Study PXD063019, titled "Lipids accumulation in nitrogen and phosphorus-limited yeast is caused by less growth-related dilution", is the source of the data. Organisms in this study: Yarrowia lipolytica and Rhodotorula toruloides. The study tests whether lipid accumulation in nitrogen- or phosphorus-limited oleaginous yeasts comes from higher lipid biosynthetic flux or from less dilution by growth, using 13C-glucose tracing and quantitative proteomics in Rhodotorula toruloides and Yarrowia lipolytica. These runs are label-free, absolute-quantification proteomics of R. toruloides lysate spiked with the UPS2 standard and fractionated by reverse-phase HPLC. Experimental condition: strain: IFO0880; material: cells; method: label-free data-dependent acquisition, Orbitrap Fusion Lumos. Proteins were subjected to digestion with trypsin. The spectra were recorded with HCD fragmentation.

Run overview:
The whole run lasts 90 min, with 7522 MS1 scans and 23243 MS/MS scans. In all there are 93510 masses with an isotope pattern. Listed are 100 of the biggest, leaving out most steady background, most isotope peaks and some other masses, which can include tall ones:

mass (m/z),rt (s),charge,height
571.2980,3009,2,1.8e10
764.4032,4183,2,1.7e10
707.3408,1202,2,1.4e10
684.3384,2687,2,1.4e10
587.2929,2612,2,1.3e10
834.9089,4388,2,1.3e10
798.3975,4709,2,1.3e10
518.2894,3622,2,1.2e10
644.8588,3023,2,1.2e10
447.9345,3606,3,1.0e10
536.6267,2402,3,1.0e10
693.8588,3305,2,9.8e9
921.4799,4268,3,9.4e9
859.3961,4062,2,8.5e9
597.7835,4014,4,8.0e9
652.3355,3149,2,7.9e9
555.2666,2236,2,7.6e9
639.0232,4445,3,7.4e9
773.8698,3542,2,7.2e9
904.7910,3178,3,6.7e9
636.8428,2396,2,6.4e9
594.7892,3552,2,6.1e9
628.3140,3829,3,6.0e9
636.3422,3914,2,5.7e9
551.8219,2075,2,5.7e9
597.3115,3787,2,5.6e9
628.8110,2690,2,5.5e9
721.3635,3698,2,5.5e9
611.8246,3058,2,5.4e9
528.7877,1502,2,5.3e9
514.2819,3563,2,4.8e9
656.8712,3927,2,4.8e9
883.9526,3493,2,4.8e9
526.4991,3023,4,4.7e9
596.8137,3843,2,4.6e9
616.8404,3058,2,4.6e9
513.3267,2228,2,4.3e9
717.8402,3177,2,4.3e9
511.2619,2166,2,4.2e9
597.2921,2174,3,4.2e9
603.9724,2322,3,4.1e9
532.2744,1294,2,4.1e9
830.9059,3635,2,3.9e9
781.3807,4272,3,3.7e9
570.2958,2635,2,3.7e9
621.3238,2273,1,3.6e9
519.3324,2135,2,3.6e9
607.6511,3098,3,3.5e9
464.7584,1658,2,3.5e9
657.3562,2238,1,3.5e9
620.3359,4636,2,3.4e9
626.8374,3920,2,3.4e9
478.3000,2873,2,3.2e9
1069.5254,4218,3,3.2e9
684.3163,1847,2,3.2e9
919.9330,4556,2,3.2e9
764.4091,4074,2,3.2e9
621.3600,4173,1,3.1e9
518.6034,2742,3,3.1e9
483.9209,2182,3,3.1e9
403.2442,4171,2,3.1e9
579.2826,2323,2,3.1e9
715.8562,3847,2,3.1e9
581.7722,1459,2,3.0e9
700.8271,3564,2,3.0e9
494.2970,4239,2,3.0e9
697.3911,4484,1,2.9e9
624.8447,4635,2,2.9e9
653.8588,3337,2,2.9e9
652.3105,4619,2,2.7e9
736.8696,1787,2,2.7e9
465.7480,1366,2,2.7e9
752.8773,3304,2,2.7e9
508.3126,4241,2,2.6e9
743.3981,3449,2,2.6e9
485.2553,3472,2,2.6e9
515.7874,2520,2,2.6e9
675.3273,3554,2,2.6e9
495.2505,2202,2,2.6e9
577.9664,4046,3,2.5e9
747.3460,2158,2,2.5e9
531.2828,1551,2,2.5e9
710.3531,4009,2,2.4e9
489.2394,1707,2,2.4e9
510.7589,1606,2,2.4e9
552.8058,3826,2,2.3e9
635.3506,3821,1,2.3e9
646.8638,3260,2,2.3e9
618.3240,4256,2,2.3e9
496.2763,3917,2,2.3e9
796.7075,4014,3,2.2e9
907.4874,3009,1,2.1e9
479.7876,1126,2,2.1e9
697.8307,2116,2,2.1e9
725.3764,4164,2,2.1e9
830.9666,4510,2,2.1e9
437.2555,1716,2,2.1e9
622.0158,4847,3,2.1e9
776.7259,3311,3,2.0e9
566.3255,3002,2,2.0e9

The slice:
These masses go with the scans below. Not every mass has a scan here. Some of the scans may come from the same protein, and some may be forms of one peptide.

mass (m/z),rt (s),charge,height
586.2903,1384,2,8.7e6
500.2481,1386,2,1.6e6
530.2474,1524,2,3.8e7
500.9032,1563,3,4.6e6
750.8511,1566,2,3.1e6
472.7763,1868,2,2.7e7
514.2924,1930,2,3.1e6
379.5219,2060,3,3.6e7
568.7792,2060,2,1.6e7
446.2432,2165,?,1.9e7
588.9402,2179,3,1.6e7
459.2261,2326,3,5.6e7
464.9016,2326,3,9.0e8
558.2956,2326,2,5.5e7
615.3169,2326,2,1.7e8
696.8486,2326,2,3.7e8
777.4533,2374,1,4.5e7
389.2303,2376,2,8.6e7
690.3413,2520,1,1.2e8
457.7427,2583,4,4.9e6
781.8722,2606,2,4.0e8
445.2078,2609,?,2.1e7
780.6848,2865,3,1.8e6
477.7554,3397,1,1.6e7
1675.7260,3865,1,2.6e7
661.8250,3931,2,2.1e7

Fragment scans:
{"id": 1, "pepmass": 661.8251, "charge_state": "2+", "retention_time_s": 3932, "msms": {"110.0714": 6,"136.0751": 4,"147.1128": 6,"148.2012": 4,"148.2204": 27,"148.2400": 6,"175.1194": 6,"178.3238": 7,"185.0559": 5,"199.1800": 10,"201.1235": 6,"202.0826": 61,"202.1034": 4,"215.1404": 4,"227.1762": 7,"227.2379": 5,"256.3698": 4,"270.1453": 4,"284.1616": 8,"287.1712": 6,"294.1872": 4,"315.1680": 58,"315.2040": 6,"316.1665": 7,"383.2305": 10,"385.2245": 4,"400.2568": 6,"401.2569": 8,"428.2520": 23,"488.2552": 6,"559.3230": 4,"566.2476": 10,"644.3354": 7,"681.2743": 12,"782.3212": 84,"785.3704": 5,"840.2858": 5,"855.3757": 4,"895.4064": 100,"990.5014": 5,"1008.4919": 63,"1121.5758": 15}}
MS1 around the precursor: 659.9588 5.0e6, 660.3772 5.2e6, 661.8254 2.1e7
Explained peaks:
175.1194,y1
185.0559,b2-17
199.1800,int LL-28
202.0826,b2
215.1404,int IT
227.1762,int LL
287.1712,a3
315.1680,b3
400.2568,a4
428.2520,b4
566.2476,y4
681.2743,y5
782.3212,y6
895.4064,y7
1008.4919,y8
1121.5758,y9
Peptide candidates: {"SNLLITDEMMR": "almost certain, 99%"}

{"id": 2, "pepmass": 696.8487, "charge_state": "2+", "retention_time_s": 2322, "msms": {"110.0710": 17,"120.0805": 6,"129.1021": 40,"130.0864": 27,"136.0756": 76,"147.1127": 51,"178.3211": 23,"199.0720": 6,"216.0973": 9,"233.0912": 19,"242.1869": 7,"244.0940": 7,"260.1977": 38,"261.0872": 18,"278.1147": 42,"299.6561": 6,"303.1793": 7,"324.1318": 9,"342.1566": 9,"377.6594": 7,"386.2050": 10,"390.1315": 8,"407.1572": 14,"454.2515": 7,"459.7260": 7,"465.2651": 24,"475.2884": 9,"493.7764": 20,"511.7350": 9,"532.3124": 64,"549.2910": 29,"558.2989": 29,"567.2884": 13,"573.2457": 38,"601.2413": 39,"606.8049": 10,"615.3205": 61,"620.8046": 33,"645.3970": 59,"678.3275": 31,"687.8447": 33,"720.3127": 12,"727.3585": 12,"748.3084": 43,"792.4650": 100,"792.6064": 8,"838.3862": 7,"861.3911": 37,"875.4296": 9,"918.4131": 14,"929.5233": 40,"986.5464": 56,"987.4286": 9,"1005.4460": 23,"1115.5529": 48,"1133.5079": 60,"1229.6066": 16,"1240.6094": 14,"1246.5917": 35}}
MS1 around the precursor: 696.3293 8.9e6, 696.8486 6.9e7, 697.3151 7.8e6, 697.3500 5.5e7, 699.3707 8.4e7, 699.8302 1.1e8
Explained peaks:
110.0710,immonium H
120.0805,immonium F
129.1021,y1-18
130.0864,y1-17
136.0756,immonium Y
147.1127,y1
216.0973,int SQ
242.1869,y2-18
244.0940,int NE
260.1977,y2
261.0872,b2-17
278.1147,b2
324.1318,int EGH
342.1566,int GHF
386.2050,int LGSQ
390.1315,b3-17
407.1572,b3
465.2651,y8^2
475.2884,y4
493.7764,y9^2
532.3124,y5
549.2910,y10-18^2
558.2989,y10^2
573.2457,a5
601.2413,b5
606.8049,y11-17^2
615.3205,y11^2
645.3970,y6
687.8447,precursor-18^2
720.3127,a6
748.3084,b6
792.4650,y7
861.3911,b7
918.4131,b8
929.5233,y8
986.5464,y9
987.4286,b9-18
1005.4460,b9
1133.5079,b10
1246.5917,b11
Peptide candidates: {"YNEGHFLGSQIK": "almost certain, 99%"}

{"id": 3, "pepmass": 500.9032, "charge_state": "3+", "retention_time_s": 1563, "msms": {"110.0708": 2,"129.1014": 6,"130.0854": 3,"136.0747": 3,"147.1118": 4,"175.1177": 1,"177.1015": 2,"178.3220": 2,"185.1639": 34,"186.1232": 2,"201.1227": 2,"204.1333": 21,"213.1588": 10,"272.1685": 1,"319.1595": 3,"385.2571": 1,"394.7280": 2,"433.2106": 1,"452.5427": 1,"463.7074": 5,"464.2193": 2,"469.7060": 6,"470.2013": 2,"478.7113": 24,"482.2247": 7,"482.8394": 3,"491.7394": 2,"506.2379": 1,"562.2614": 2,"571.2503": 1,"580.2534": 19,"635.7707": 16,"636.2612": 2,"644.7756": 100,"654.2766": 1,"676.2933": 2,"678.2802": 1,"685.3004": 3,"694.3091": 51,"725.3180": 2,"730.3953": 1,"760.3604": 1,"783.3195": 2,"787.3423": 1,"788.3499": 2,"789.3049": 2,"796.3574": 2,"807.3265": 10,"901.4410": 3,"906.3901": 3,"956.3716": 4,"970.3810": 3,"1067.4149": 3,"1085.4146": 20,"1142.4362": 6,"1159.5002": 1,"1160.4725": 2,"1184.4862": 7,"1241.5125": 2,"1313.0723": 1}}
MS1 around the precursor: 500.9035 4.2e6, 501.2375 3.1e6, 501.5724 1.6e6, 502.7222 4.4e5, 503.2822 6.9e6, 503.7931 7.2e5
Explained peaks:
129.1014,y1-18
130.0854,y1-17
136.0747,immonium Y
147.1118,y1
185.1639,a2
186.1232,y2-18
204.1333,y2
213.1588,b2
319.1595,y3
464.2193,y4-18
482.2247,y4
506.2379,int EGYR
571.2503,y10-18^2
580.2534,y10^2
635.7707,y11-18^2
636.2612,y6-18
644.7756,y11^2
654.2766,y6
685.3004,y12-18^2
694.3091,y12^2
783.3195,y7
1159.5002,y10
Peptide candidates: {"IVEGYREGDYDGK": "almost certain, 99%"}

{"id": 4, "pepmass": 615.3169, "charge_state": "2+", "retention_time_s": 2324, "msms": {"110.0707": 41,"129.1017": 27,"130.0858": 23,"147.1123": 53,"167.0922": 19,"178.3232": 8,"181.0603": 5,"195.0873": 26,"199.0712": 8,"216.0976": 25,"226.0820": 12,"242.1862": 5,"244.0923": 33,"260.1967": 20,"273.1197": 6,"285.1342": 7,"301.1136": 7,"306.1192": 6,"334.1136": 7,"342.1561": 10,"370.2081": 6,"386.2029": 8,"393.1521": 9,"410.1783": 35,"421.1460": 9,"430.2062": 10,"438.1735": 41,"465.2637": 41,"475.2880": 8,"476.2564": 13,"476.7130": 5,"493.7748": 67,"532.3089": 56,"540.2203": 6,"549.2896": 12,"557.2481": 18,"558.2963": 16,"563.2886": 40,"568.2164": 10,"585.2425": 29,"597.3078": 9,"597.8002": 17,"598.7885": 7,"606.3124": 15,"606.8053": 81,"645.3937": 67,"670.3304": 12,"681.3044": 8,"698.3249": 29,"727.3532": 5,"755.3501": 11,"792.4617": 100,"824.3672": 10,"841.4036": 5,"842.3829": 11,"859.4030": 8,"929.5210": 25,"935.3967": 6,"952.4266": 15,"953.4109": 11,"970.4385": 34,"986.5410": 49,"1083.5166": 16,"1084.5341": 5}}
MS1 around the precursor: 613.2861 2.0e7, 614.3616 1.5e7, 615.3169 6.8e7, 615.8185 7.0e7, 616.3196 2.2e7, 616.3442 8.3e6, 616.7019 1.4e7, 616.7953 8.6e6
Against scan 2, the neutral mass is about 163.06 Da lighter. The two peak together, so the shorter may have broken off the longer in the ion source. Shared peaks include that scan's y5, y6, y7, y8, y8^2, y9, y9^2 and y10^2. Shifted by that mass: scan 2's b3 to 244.0923 (b2 here), b5 to 438.1735 (b4 here), b6 to 585.2425 (b5 here), b7 to 698.3249 (b6 here), b8 to 755.3501 (b7 here).
Explained peaks:
110.0707,immonium H
129.1017,y1-18
130.0858,y1-17
147.1123,y1
167.0922,int GH-28
195.0873,int GH
216.0976,a2
226.0820,b2-18
242.1862,y2-18
244.0923,b2
260.1967,y2
273.1197,a3
285.1342,int HF
301.1136,b3
342.1561,int GHF
386.2029,int LGSQ
410.1783,a4
421.1460,b4-17
438.1735,b4
465.2637,y8^2
475.2880,y4
476.7130,b9-18^2
493.7748,y9^2
532.3089,y5
549.2896,y10-18^2
557.2481,a5
558.2963,y10^2
568.2164,b5-17
585.2425,b5
606.3124,precursor-18^2
606.8053,precursor-17^2
645.3937,y6
670.3304,a6
681.3044,b6-17
698.3249,b6
727.3532,a7
755.3501,b7
792.4617,y7
824.3672,b8-18
842.3829,b8
929.5210,y8
952.4266,b9-18
953.4109,b9-17
970.4385,b9
986.5410,y9
1083.5166,b10
Peptide candidates: {"NEGHFLGSQIK": "almost certain, 99%"}

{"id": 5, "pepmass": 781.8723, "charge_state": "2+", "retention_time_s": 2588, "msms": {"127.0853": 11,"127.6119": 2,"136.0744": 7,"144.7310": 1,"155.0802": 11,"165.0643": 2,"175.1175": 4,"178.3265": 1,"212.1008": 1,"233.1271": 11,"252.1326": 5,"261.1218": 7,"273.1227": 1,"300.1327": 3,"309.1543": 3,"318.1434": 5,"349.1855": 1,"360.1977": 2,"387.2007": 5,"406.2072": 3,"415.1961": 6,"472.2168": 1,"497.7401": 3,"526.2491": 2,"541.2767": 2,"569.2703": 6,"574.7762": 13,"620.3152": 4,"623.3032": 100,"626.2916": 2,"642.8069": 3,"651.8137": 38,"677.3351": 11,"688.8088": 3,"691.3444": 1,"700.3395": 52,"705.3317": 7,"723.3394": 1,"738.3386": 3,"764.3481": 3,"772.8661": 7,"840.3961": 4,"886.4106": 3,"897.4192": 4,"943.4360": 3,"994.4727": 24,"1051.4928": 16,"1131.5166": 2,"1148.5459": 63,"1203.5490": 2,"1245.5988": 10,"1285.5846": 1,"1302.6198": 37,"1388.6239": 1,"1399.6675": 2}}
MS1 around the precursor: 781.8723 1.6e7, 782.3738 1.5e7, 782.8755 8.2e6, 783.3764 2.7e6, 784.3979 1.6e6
Explained peaks:
127.0853,int PG-28
136.0744,immonium Y
155.0802,int PG
175.1175,y1
212.1008,int GPG
233.1271,a2
252.1326,int PGP
261.1218,b2
300.1327,b3-18
309.1543,int GPPG
318.1434,b3
349.1855,int PGPP
360.1977,y3
387.2007,a4
406.2072,int PGPPG
415.1961,b4
472.2168,int PGPGY
497.7401,y9^2
526.2491,y10^2
541.2767,a6
569.2703,b6
574.7762,y11^2
620.3152,y5
623.3032,y12^2
651.8137,y13^2
677.3351,y6
700.3395,y14^2
705.3317,b8-18
723.3394,b8
772.8661,precursor-18^2
840.3961,y7
886.4106,b9
897.4192,y8
943.4360,b10
994.4727,y9
1051.4928,y10
1131.5166,y11-17
1148.5459,y11
1203.5490,b12
1245.5988,y12
1285.5846,y13-17
1302.6198,y13
1388.6239,b14
1399.6675,y14
Peptide candidates: {"YPGPPGPGYGPYGQR": "almost certain, 99%"}

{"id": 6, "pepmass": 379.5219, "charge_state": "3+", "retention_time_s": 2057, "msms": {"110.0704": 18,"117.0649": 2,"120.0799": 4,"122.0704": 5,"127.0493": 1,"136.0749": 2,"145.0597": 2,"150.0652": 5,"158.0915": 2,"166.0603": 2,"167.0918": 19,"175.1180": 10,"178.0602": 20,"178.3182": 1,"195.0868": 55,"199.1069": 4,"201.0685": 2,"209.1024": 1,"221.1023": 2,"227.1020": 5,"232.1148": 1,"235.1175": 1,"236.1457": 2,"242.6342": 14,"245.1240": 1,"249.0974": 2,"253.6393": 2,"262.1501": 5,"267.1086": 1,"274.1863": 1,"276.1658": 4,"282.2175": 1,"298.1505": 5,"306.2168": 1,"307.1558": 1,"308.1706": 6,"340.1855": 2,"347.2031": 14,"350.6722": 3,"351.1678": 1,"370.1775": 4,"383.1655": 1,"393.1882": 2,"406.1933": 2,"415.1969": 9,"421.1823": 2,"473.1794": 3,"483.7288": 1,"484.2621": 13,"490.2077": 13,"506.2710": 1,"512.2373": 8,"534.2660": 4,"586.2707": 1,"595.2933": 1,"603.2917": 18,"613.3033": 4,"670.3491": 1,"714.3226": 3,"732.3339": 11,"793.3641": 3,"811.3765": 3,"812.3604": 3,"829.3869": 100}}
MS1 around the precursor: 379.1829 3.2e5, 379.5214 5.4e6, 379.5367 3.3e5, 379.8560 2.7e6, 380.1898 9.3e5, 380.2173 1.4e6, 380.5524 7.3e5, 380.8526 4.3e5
Explained peaks:
110.0704,immonium H
158.0915,y1-17
167.0918,int GH-28
175.1180,y1
195.0868,int GH
199.1069,int PE-28
227.1020,int PE
235.1175,int HP
245.1240,y2-17
262.1501,y2
308.1706,b3
340.1855,int PEL
406.1933,y6-18^2
415.1969,y6^2
421.1823,int GHPE
473.1794,y3-17
483.7288,y7^2
490.2077,y3
506.2710,a5
512.2373,y8^2
534.2660,b5
586.2707,y4-17
603.2917,y4
714.3226,y5-18
732.3339,y5
811.3765,y6-18
812.3604,y6-17
829.3869,y6
Peptide candidates: {"IGHPELC(nem)SR": "almost certain, 99%"}

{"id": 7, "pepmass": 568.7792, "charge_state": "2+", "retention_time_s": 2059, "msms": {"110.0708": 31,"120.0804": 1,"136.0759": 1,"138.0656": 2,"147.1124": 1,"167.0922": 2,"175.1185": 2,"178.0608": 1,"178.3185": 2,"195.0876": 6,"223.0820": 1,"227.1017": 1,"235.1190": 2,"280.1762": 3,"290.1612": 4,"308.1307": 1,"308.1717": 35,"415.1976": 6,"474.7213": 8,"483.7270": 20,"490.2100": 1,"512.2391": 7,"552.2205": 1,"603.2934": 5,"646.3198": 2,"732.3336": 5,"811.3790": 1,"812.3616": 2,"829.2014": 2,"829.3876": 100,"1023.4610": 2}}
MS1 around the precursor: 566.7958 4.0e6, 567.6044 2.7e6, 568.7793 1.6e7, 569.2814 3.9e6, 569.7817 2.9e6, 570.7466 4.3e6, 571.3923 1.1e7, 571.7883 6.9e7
Same neutral mass as scan 6, at another charge and at about the same time. Shared peaks include scan 6's y1, y3, y4, y5, y6, y6^2, y7^2 and y8^2.
Explained peaks:
110.0708,immonium H
167.0922,int GH-28
175.1185,y1
195.0876,int GH
227.1017,int PE
235.1190,int HP
280.1762,a3
290.1612,b3-18
308.1717,b3
415.1976,y6^2
474.7213,y7-18^2
483.7270,y7^2
490.2100,y3
512.2391,y8^2
603.2934,y4
732.3336,y5
811.3790,y6-18
812.3616,y6-17
829.3876,y6
1023.4610,y8
Peptide candidates: {"IGHPELC(nem)SR": "almost certain, 99%"}

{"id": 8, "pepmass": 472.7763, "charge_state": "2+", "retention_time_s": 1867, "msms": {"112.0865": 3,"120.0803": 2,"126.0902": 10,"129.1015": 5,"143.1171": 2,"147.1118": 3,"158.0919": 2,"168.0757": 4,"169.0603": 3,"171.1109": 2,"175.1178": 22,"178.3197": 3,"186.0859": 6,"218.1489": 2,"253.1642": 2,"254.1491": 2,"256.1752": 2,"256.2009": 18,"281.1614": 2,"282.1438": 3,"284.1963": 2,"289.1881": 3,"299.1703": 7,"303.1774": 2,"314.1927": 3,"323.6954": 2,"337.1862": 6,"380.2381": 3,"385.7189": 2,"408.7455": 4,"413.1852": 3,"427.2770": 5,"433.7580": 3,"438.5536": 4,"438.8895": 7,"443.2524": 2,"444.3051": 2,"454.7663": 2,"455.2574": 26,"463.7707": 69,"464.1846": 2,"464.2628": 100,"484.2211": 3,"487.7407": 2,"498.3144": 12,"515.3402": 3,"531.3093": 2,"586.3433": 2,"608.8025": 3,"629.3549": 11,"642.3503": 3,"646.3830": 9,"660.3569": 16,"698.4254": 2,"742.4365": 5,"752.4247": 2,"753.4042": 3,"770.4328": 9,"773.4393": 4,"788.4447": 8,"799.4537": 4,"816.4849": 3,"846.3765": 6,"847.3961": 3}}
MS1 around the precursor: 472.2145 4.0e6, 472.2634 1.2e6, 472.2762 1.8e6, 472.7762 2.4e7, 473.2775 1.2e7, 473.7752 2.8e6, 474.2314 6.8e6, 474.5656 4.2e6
Explained peaks:
112.0865,immonium R-17
143.1171,int GI-28
158.0919,a2
168.0757,b2-18
169.0603,b2-17
171.1109,int GI
175.1178,y1
186.0859,b2
281.1614,b3-18
282.1438,b3-17
299.1703,b3
314.1927,y2-17
323.6954,y5^2
380.2381,y6^2
385.7189,b7^2
408.7455,y7^2
413.1852,b4-17
427.2770,y3-17
444.3051,y3
463.7707,precursor-18^2
464.2628,precursor-17^2
484.2211,b5-17
498.3144,y4-17
515.3402,y4
629.3549,y5-17
646.3830,y5
742.4365,y6-17
752.4247,b7-18
753.4042,b7-17
770.4328,b7
799.4537,y7-17
816.4849,y7
Peptide candidates: {"QGIMALRR": "highly likely, 90%"}

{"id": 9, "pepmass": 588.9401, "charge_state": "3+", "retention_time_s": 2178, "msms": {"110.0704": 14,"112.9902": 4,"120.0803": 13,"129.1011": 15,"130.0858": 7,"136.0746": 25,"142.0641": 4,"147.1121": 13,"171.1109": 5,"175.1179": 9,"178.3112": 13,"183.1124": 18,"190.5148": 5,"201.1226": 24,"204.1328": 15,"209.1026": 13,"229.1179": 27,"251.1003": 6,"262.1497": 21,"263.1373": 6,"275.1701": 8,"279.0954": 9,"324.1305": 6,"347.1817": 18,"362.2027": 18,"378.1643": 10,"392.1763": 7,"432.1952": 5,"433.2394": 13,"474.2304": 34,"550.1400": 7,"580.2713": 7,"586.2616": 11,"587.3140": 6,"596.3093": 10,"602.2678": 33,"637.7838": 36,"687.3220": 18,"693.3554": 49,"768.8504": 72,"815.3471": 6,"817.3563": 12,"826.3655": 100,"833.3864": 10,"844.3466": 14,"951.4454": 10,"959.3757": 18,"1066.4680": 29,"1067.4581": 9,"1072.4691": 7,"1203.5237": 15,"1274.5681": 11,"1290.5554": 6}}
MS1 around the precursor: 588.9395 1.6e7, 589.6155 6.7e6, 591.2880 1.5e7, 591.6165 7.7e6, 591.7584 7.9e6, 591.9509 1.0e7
Explained peaks:
110.0704,immonium H
129.1011,y1-18
130.0858,y1-17
136.0746,immonium Y
147.1121,y1
171.1109,int VA
201.1226,a2
204.1328,y2
209.1026,int AH
229.1179,b2
251.1003,int DY-28
263.1373,int YV
275.1701,y3
279.0954,int DY
324.1305,int AHD
347.1817,y7^2
362.2027,y4
378.1643,int DYV
392.1763,b3
433.2394,y5
596.3093,y6
602.2678,y11^2
637.7838,y12^2
687.3220,y13^2
693.3554,y7
768.8504,y14^2
817.3563,y15-18^2
826.3655,y15^2
951.4454,y9
1066.4680,y10
1072.4691,b9
1203.5237,y11
1274.5681,y12
Peptide candidates: {"IDYVAHDEEPYASAGK": "almost certain, 99%"}

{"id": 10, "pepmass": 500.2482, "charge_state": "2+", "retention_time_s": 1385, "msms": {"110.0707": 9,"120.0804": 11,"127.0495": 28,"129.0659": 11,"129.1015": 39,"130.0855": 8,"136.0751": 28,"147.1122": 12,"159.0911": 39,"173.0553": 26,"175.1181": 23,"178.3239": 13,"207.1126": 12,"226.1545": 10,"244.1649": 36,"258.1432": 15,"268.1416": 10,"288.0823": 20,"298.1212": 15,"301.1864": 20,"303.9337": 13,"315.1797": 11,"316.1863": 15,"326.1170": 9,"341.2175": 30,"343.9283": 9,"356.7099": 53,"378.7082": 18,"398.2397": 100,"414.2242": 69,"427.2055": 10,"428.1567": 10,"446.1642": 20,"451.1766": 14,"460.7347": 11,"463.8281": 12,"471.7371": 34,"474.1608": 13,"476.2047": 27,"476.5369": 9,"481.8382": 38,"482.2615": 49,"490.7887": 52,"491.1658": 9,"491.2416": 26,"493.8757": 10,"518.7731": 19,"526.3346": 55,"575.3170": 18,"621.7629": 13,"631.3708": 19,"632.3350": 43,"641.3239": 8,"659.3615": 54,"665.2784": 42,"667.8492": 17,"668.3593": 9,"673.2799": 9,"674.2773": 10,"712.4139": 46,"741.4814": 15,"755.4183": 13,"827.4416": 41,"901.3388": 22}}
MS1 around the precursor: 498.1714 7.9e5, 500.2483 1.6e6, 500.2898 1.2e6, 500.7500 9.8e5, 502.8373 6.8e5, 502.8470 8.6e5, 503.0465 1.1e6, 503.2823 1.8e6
Explained peaks:
129.1015,y1-18
130.0855,y1-17
147.1122,y1
159.0911,immonium W
173.0553,b2
226.1545,y2-18
244.1649,y2
288.0823,b3
301.1864,y3
356.7099,y6^2
398.2397,y4
414.2242,y7^2
446.1642,a4
471.7371,y8^2
474.1608,b4
491.2416,precursor-18^2
526.3346,y5
712.4139,y6
827.4416,y7
Peptide candidates: {"GDDWKPGPK": "almost certain, 99%"}

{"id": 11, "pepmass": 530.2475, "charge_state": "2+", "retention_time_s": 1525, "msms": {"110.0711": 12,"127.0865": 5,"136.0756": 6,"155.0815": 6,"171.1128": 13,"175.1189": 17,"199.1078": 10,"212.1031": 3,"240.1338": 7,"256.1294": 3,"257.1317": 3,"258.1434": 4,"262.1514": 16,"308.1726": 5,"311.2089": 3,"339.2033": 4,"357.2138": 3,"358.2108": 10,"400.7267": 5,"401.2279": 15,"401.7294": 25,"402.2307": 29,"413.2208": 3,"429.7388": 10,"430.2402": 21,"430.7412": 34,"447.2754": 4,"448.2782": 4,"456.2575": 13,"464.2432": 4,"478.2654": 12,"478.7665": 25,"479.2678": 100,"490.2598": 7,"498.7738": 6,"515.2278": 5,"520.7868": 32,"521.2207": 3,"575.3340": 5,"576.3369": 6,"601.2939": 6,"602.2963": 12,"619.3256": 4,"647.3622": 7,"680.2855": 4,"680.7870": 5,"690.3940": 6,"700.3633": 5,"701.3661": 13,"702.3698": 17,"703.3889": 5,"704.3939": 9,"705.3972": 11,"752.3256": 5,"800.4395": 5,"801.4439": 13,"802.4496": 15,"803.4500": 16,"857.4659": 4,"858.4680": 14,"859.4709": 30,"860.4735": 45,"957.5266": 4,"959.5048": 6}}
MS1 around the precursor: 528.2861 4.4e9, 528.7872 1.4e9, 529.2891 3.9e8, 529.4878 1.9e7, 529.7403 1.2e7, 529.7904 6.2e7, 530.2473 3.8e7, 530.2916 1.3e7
Explained peaks:
110.0711,immonium H
171.1128,b2
175.1189,y1
262.1514,y2
308.1726,b3
752.3256,y6
Peptide candidates: {"IGHPELC(triox)SR": "about even, 40%"}

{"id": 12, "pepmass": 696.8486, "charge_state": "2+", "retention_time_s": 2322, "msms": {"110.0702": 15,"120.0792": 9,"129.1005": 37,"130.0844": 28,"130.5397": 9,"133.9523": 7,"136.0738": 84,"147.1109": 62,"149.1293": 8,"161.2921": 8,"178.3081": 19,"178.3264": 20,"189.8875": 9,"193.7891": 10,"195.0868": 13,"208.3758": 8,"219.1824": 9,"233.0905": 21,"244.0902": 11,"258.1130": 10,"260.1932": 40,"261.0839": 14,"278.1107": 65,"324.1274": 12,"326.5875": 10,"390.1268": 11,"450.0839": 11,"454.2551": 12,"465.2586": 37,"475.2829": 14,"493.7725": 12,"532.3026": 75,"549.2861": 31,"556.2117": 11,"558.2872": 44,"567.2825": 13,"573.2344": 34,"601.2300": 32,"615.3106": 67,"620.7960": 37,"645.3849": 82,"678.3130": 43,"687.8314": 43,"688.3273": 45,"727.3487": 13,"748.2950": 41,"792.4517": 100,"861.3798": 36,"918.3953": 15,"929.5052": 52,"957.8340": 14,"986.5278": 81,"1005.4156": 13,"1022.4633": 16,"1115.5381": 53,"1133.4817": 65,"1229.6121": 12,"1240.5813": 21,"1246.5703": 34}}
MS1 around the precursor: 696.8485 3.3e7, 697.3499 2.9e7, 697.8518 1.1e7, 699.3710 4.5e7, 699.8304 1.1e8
Same precursor as scan 2 and at about the same time. Recurring here: that scan's y6, y7, y8, y8^2, y9, y9^2, y10^2 and y11^2.
Explained peaks:
110.0702,immonium H
120.0792,immonium F
129.1005,y1-18
130.0844,y1-17
136.0738,immonium Y
147.1109,y1
195.0868,int GH
244.0902,int NE
260.1932,y2
261.0839,b2-17
278.1107,b2
324.1274,int EGH
390.1268,b3-17
465.2586,y8^2
475.2829,y4
493.7725,y9^2
532.3026,y5
549.2861,y10-18^2
558.2872,y10^2
573.2344,a5
601.2300,b5
615.3106,y11^2
645.3849,y6
687.8314,precursor-18^2
688.3273,precursor-17^2
748.2950,b6
792.4517,y7
861.3798,b7
918.3953,b8
929.5052,y8
986.5278,y9
1133.4817,b10
1229.6121,y11
1246.5703,b11
Peptide candidates: {"YNEGHFLGSQIK": "almost certain, 99%"}

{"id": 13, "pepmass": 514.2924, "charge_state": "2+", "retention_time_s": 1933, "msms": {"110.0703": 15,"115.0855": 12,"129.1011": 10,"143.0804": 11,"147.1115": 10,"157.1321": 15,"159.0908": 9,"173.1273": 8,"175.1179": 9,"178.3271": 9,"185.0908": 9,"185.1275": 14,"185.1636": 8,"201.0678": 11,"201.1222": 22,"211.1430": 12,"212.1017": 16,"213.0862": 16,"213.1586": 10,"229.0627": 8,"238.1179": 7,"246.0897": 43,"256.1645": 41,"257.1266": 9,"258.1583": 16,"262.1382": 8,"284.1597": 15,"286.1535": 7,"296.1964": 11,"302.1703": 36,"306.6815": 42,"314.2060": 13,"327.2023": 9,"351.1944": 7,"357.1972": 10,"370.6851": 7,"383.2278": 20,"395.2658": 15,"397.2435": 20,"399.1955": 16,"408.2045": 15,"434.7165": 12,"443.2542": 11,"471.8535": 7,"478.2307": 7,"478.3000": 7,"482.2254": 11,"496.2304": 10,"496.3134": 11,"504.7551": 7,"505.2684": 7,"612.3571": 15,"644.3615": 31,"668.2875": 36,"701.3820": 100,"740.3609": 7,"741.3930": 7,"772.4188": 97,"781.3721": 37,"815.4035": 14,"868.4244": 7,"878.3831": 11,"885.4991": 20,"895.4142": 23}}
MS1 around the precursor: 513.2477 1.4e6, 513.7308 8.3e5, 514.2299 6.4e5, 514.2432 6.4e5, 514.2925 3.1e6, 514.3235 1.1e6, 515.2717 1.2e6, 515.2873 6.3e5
Explained peaks:
115.0855,a2
129.1011,y1-18
143.0804,b2
147.1115,y1
256.1645,b3
327.2023,b4
351.1944,y7^2
443.2542,y9^2
644.3615,y6
701.3820,y7
772.4188,y8
885.4991,y9
Peptide candidates: {"AALAGPAETVK": "almost certain, 99%"}

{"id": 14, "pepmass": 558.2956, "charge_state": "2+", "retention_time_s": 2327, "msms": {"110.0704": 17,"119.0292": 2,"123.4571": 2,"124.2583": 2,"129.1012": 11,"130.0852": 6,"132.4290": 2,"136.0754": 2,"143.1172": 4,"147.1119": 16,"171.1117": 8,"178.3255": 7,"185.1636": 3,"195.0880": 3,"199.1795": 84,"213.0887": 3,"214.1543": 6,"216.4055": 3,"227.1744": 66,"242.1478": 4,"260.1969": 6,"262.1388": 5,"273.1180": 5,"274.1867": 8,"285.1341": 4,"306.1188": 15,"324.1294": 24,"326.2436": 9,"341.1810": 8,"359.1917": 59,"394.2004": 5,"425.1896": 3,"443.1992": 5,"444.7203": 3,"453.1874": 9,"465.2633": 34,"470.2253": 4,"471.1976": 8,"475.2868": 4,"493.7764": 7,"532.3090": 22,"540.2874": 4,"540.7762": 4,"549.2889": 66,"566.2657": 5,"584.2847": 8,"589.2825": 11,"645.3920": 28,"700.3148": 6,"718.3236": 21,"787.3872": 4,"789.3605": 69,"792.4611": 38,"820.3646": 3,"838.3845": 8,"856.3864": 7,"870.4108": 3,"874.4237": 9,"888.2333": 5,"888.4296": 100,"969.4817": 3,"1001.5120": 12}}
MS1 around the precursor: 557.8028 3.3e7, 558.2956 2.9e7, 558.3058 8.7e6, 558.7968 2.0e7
Compared with scan 4, the neutral mass is about 114.04 Da lighter. The two peak together, so the shorter may have broken off the longer in the ion source. Recurring here: that scan's y1, y2, y4, y5, y6, y7, y8^2 and y9^2. Moved by the same mass: that scan's b4 to 324.1294 (b3 here), b5 to 471.1976 (b4 here), b6 to 584.2847 (b5 here), b9 to 856.3864 (b8 here), b10 to 969.4817 (b9 here).
Explained peaks:
110.0704,immonium H
129.1012,y1-18
130.0852,y1-17
147.1119,y1
260.1969,y2
273.1180,int GSQ
306.1188,b3-18
324.1294,b3
453.1874,b4-18
465.2633,y8^2
471.1976,b4
475.2868,y4
493.7764,y9^2
532.3090,y5
549.2889,precursor-18^2
566.2657,b5-18
584.2847,b5
645.3920,y6
792.4611,y7
838.3845,b8-18
856.3864,b8
969.4817,b9
Peptide candidates: {"EGHFLGSQIK": "almost certain, 99%"}

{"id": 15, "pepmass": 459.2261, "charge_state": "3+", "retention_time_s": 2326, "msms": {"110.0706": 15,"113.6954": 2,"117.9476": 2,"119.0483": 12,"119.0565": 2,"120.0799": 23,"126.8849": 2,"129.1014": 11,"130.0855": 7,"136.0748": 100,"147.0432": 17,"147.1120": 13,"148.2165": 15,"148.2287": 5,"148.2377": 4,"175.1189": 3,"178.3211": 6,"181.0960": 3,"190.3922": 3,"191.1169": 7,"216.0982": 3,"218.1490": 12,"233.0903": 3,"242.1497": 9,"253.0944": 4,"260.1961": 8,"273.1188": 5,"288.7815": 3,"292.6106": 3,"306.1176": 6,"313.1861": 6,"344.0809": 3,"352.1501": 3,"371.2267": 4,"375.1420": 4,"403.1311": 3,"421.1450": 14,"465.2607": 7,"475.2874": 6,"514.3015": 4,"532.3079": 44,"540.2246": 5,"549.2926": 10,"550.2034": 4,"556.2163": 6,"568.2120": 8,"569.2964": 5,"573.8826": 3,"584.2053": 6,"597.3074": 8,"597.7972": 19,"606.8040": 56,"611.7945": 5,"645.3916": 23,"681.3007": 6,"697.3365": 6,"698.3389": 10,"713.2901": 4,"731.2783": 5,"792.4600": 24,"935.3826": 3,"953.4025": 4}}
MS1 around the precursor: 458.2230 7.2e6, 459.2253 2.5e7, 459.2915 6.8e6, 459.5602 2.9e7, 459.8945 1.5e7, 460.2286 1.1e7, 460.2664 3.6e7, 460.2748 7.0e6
Compared with scan 12, the neutral mass is about 17.03 Da lighter. Recurring here: scan 12's y1, y2, y4, y5, y6, y7 and y8^2. Moved by the same mass, divided by the ion's charge: scan 12's b5 to 584.2053, b6 to 731.2783, y11^2 to 606.8040.
Explained peaks:
110.0706,immonium H
120.0799,immonium F
129.1014,y1-18
130.0855,y1-17
136.0748,immonium Y
147.1120,y1
216.0982,int SQ
233.0903,a2
242.1497,int QI
260.1961,y2
273.1188,int GSQ
292.6106,b5^2
371.2267,y3-17
421.1450,int N(-nh3)EGH
465.2607,y8^2
475.2874,y4
514.3015,y5-18
532.3079,y5
549.2926,y10-18^2
556.2163,a5
584.2053,b5
597.7972,y11-18^2
606.8040,y11^2
645.3916,y6
731.2783,b6
792.4600,y7
Peptide candidates: {"YN(-nh3)EGHFLGSQIK": "more likely than not, 70%"}

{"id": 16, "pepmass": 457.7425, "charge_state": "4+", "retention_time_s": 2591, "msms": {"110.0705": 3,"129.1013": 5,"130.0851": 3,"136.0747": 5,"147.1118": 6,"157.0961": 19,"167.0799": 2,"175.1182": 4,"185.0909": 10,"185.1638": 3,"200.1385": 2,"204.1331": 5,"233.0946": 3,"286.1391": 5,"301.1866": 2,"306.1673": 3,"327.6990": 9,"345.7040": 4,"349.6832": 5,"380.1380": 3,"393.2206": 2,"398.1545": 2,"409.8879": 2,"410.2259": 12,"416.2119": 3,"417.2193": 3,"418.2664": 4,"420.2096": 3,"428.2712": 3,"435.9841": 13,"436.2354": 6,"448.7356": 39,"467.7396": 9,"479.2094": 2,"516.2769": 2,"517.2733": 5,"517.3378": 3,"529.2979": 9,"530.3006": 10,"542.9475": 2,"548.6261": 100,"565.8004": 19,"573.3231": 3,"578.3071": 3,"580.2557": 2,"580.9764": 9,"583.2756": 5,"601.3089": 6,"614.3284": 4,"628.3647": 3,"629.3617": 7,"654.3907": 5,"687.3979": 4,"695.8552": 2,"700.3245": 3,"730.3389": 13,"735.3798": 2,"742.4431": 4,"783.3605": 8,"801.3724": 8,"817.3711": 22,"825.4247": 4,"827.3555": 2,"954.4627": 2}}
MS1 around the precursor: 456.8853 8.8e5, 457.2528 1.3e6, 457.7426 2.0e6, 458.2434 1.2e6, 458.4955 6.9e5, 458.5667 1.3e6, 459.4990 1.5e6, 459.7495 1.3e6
Explained peaks:
136.0747,immonium Y
157.0961,a2
167.0799,b2-18
175.1182,y1
185.0909,b2
345.7040,y5^2
349.6832,b6^2
409.8879,y10^3
410.2259,y6^2
428.2712,y3
435.9841,y14^4
436.2354,y14^4 iso1
467.7396,y7^2
516.2769,y12^3
517.2733,y8^2
548.6261,y13^3
565.8004,y9^2
580.9764,y14^3
601.3089,b5
614.3284,y10^2
695.8552,y11^2
Peptide candidates: {"SPPRYPPVDEYVPRR": "almost certain, 99%"}

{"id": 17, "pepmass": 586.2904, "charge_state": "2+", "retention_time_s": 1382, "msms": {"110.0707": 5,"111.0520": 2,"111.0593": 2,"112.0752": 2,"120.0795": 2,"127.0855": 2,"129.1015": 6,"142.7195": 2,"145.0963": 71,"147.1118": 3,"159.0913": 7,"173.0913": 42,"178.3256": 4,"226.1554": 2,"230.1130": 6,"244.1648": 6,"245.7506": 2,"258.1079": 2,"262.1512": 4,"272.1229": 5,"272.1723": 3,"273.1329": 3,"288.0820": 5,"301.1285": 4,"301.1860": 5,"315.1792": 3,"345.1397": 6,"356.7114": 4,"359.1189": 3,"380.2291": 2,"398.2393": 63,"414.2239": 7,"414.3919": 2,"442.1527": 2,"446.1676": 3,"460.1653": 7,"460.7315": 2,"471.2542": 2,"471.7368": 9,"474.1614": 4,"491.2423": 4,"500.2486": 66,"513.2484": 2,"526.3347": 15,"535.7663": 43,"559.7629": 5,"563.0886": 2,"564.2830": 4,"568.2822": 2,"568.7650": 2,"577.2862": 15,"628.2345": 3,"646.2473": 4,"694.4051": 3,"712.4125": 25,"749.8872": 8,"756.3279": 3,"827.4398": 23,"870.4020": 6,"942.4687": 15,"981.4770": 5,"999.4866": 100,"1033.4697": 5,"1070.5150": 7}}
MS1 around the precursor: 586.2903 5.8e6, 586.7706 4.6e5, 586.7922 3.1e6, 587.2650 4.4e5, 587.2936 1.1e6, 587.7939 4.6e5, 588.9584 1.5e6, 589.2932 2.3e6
Against scan 10, the neutral mass is about 172.08 Da heavier. The peaks in common include that scan's y3, y4, y5, y6, y6^2, y7, y7^2 and y8^2. Moved by the same mass: scan 10's b2 to 345.1397 (b4 here), b3 to 460.1653 (b5 here), b4 to 646.2473 (b6 here).
Explained peaks:
129.1015,y1-18
145.0963,a2
147.1118,y1
159.0913,immonium W
173.0913,b2
226.1554,y2-18
230.1130,b3
244.1648,y2
288.0820,int GDD
301.1860,y3
315.1792,int WK
345.1397,b4
356.7114,y6^2
359.1189,int AGDD
380.2291,y4-18
398.2393,y4
414.2239,y7^2
442.1527,b5-18
460.1653,b5
471.7368,y8^2
474.1614,int GDDW
491.2423,y9-18^2
500.2486,y9^2
526.3347,y5
535.7663,y10^2
577.2862,precursor-18^2
628.2345,b6-18
646.2473,b6
712.4125,y6
756.3279,b7-18
827.4398,y7
942.4687,y8
981.4770,y9-18
999.4866,y9
1070.5150,y10
Peptide candidates: {"TAGDDWKPGPK": "almost certain, 99%"}

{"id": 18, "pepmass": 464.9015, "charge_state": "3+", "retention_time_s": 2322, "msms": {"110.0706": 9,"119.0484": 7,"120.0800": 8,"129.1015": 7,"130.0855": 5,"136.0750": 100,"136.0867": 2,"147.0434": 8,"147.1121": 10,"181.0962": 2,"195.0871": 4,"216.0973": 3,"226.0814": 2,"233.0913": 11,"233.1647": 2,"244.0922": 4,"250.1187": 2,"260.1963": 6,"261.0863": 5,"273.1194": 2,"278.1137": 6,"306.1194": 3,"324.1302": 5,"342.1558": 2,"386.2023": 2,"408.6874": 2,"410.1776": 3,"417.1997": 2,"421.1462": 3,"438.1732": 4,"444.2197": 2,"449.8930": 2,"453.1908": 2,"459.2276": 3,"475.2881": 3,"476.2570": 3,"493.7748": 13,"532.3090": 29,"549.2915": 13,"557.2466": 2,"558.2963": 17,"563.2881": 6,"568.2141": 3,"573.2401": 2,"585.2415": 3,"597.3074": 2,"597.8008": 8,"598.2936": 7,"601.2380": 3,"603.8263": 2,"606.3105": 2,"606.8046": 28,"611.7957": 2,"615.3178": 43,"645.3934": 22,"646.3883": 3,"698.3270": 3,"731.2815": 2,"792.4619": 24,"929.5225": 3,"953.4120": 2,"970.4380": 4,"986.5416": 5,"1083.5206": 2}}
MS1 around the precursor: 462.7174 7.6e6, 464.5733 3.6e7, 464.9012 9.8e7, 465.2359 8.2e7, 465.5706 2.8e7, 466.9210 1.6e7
Same neutral mass as scan 12, in a different charge state and at about the same time. Shared peaks include that scan's y5, y6, y7, y8, y9, y9^2, y10^2 and y11^2.
Explained peaks:
110.0706,immonium H
120.0800,immonium F
129.1015,y1-18
130.0855,y1-17
136.0750,immonium Y
147.1121,y1
195.0871,int GH
216.0973,int SQ
226.0814,int NE-18
244.0922,int NE
250.1187,a2
260.1963,y2
261.0863,b2-17
273.1194,int GSQ
278.1137,b2
306.1194,int EGH-18
324.1302,int EGH
342.1558,int GHF
386.2023,int LGSQ
438.1732,int NEGH
459.2276,precursor-17^3
475.2881,y4
493.7748,y9^2
532.3090,y5
549.2915,y10-18^2
558.2963,y10^2
573.2401,a5
601.2380,b5
606.3105,y11-18^2
606.8046,y11-17^2
615.3178,y11^2
645.3934,y6
731.2815,b6-17
792.4619,y7
929.5225,y8
986.5416,y9
Peptide candidates: {"YNEGHFLGSQIK": "almost certain, 99%"}

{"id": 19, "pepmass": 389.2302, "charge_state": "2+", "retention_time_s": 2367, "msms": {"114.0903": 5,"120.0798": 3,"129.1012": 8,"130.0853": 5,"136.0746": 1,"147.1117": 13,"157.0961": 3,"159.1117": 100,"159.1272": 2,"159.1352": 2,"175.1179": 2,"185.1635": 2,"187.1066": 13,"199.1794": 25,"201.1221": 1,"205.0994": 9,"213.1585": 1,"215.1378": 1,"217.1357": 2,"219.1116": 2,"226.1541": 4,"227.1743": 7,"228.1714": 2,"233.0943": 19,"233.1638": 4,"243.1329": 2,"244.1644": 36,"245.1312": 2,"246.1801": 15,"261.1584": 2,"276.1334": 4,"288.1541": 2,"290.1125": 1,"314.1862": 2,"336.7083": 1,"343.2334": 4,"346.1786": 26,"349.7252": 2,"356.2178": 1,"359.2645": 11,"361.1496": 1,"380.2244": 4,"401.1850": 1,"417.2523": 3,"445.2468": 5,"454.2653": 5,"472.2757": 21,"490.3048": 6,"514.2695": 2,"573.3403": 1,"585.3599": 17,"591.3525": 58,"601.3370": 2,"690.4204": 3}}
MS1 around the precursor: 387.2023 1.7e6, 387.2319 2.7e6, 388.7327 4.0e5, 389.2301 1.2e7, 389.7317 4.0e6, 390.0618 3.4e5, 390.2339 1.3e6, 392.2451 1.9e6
Explained peaks:
129.1012,y1-18
130.0853,y1-17
147.1117,y1
159.1117,a2
185.1635,int LV-28
187.1066,b2
201.1221,int VT
205.0994,int TM-28
213.1585,int LV
217.1357,int ML-28
228.1714,y2-18
233.0943,int TM
245.1312,int ML
246.1801,y2
288.1541,b3
336.7083,y6-18^2
346.1786,int TML
359.2645,y3
380.2244,precursor-18^2
401.1850,b4-18
445.2468,int VTML
490.3048,y4
514.2695,b5-18
573.3403,y5-18
591.3525,y5
690.4204,y6
Peptide candidates: {"SVTMLVK": "highly likely, 95%"}

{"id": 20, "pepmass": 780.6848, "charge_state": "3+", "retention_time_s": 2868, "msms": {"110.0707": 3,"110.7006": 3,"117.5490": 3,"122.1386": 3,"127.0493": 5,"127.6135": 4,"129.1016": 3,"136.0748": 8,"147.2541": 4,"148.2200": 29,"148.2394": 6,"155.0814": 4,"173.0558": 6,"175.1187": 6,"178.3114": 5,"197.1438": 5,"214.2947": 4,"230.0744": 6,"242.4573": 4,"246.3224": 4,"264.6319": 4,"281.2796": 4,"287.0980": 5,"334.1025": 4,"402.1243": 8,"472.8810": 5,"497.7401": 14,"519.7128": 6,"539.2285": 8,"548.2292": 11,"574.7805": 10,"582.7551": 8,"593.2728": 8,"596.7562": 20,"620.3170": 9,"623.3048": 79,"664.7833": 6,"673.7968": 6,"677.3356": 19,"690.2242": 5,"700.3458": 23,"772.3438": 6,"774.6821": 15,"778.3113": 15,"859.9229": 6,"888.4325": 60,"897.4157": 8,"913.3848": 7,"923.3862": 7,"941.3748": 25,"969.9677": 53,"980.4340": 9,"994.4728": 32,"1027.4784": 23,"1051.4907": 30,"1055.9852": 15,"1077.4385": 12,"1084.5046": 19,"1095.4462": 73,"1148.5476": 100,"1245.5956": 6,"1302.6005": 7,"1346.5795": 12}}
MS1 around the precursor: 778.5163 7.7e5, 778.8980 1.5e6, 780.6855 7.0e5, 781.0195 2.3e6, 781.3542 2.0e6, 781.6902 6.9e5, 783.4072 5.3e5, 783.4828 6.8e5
Compared with scan 5, the neutral mass is about 777.30 Da heavier. The peaks in common include that scan's y9^2, y10, y11, y11^2, y12, y12^2, y13 and y14^2. Moved by the same mass: that scan's b3 to 1095.4462 (b11 here), b6 to 1346.5795 (b14 here).
Explained peaks:
136.0748,immonium Y
155.0814,int PG
173.0558,b2
175.1187,y1
230.0744,b3
287.0980,b4
402.1243,b5
497.7401,y9^2
519.7128,b10^2
539.2285,b11-18^2
548.2292,b11^2
574.7805,y11^2
596.7562,b12^2
620.3170,y5
623.3048,y12^2
664.7833,b14-18^2
673.7968,b14^2
677.3356,y6
700.3458,y14^2
774.6821,precursor-18^3
778.3113,b8
859.9229,y16^2
888.4325,y17^2
897.4157,y8
913.3848,a9
941.3748,b9
969.9677,y18^2
994.4728,y9
1027.4784,y19^2
1051.4907,y10
1055.9852,y20^2
1077.4385,b11-18
1084.5046,y21^2
1095.4462,b11
1148.5476,y11
1245.5956,y12
1302.6005,y13
1346.5795,b14
Peptide candidates: {"N(deam)GGGDYGRYPGPPGPGYGPYGQR": "almost certain, 98%"}

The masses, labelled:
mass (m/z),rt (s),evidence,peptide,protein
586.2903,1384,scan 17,TAGDDWKPGPK,BY PROTMAP: gi|647400261|emb|CDR45567.1| RHTO0S11e02058g1_1 [Rhodosporidium toruloides] (A0A0K3CEY4)
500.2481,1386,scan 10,GDDWKPGPK,BY PROTMAP: gi|647400261|emb|CDR45567.1| RHTO0S11e02058g1_1 [Rhodosporidium toruloides] (A0A0K3CEY4)
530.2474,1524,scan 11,IGHPELC(triox)SR (only a guess),"choline-phosphate cytidylyltransferase (A0A0K3CL76), if the peptide is right"
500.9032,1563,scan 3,IVEGYREGDYDGK,choline-phosphate cytidylyltransferase (A0A0K3CL76)
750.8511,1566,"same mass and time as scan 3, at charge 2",IVEGYREGDYDGK,choline-phosphate cytidylyltransferase (A0A0K3CL76)
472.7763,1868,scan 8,QGIMALRR,T-complex protein 1 subunit zeta (A0A2T0A1R3)
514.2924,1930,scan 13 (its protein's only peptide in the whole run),AALAGPAETVK,Peroxisomal biogenesis factor 11 (A0A0K3CD66) (rests on one peptide)
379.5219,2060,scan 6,IGHPELC(nem)SR,choline-phosphate cytidylyltransferase (A0A0K3CL76)
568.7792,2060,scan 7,IGHPELC(nem)SR,choline-phosphate cytidylyltransferase (A0A0K3CL76)
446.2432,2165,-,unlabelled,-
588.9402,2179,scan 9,IDYVAHDEEPYASAGK,choline-phosphate cytidylyltransferase (A0A0K3CL76)
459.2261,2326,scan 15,YN(-nh3)EGHFLGSQIK (uncertain),"RHTO0S02e06788g1_1 (A0A061AI23), if the peptide is right"
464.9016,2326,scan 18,YNEGHFLGSQIK,RHTO0S02e06788g1_1 (A0A061AI23)
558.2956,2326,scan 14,EGHFLGSQIK,RHTO0S02e06788g1_1 (A0A061AI23)
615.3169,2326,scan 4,NEGHFLGSQIK,RHTO0S02e06788g1_1 (A0A061AI23)
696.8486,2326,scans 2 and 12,YNEGHFLGSQIK,RHTO0S02e06788g1_1 (A0A061AI23)
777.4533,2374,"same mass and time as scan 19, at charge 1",SVTMLVK,T-complex protein 1 subunit zeta (A0A2T0A1R3)
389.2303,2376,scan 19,SVTMLVK,T-complex protein 1 subunit zeta (A0A2T0A1R3)
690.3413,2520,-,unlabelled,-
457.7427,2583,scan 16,SPPRYPPVDEYVPRR,RHTO0S02e06788g1_1 (A0A061AI23)
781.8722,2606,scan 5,YPGPPGPGYGPYGQR,RHTO0S02e06788g1_1 (A0A061AI23)
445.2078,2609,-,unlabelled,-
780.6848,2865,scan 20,N(deam)GGGDYGRYPGPPGPGYGPYGQR,RHTO0S02e06788g1_1 (A0A061AI23)
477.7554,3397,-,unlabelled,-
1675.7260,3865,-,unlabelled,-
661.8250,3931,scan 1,SNLLITDEMMR,T-complex protein 1 subunit zeta (A0A2T0A1R3)

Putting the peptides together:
- Scans 1, 8 and 19: 3 peptides of T-complex protein 1 subunit zeta (AAT19DRAFT_10046, A0A2T0A1R3). These scans cover residues 336-343, 399-405 and 542-552 of its 568 residues.
- Scans 2, 4, 5, 12, 14, 16, 18 and 20: 6 peptides of RHTO0S02e06788g1_1 (RHTO0S_02e06788g, A0A061AI23). These scans cover residues 196-207, 254-276 and 515-529 of its 529 residues. Scan 15 may belong here too.
- Scans 3, 6, 7 and 9: 3 peptides of choline-phosphate cytidylyltransferase (FGENESH: predicted gene_13.90, A0A0K3CL76). These scans cover residues 328-343, 374-386 and 390-398 of its 419 residues. Scan 11 may belong here too.
- Scans 10 and 17: 2 peptides of BY PROTMAP: gi|647400261|emb|CDR45567.1| RHTO0S11e02058g1_1 [Rhodosporidium toruloides] (FGENESH: predicted gene_3.73, A0A0K3CEY4). These scans cover residues 18-28 of its 371 residues.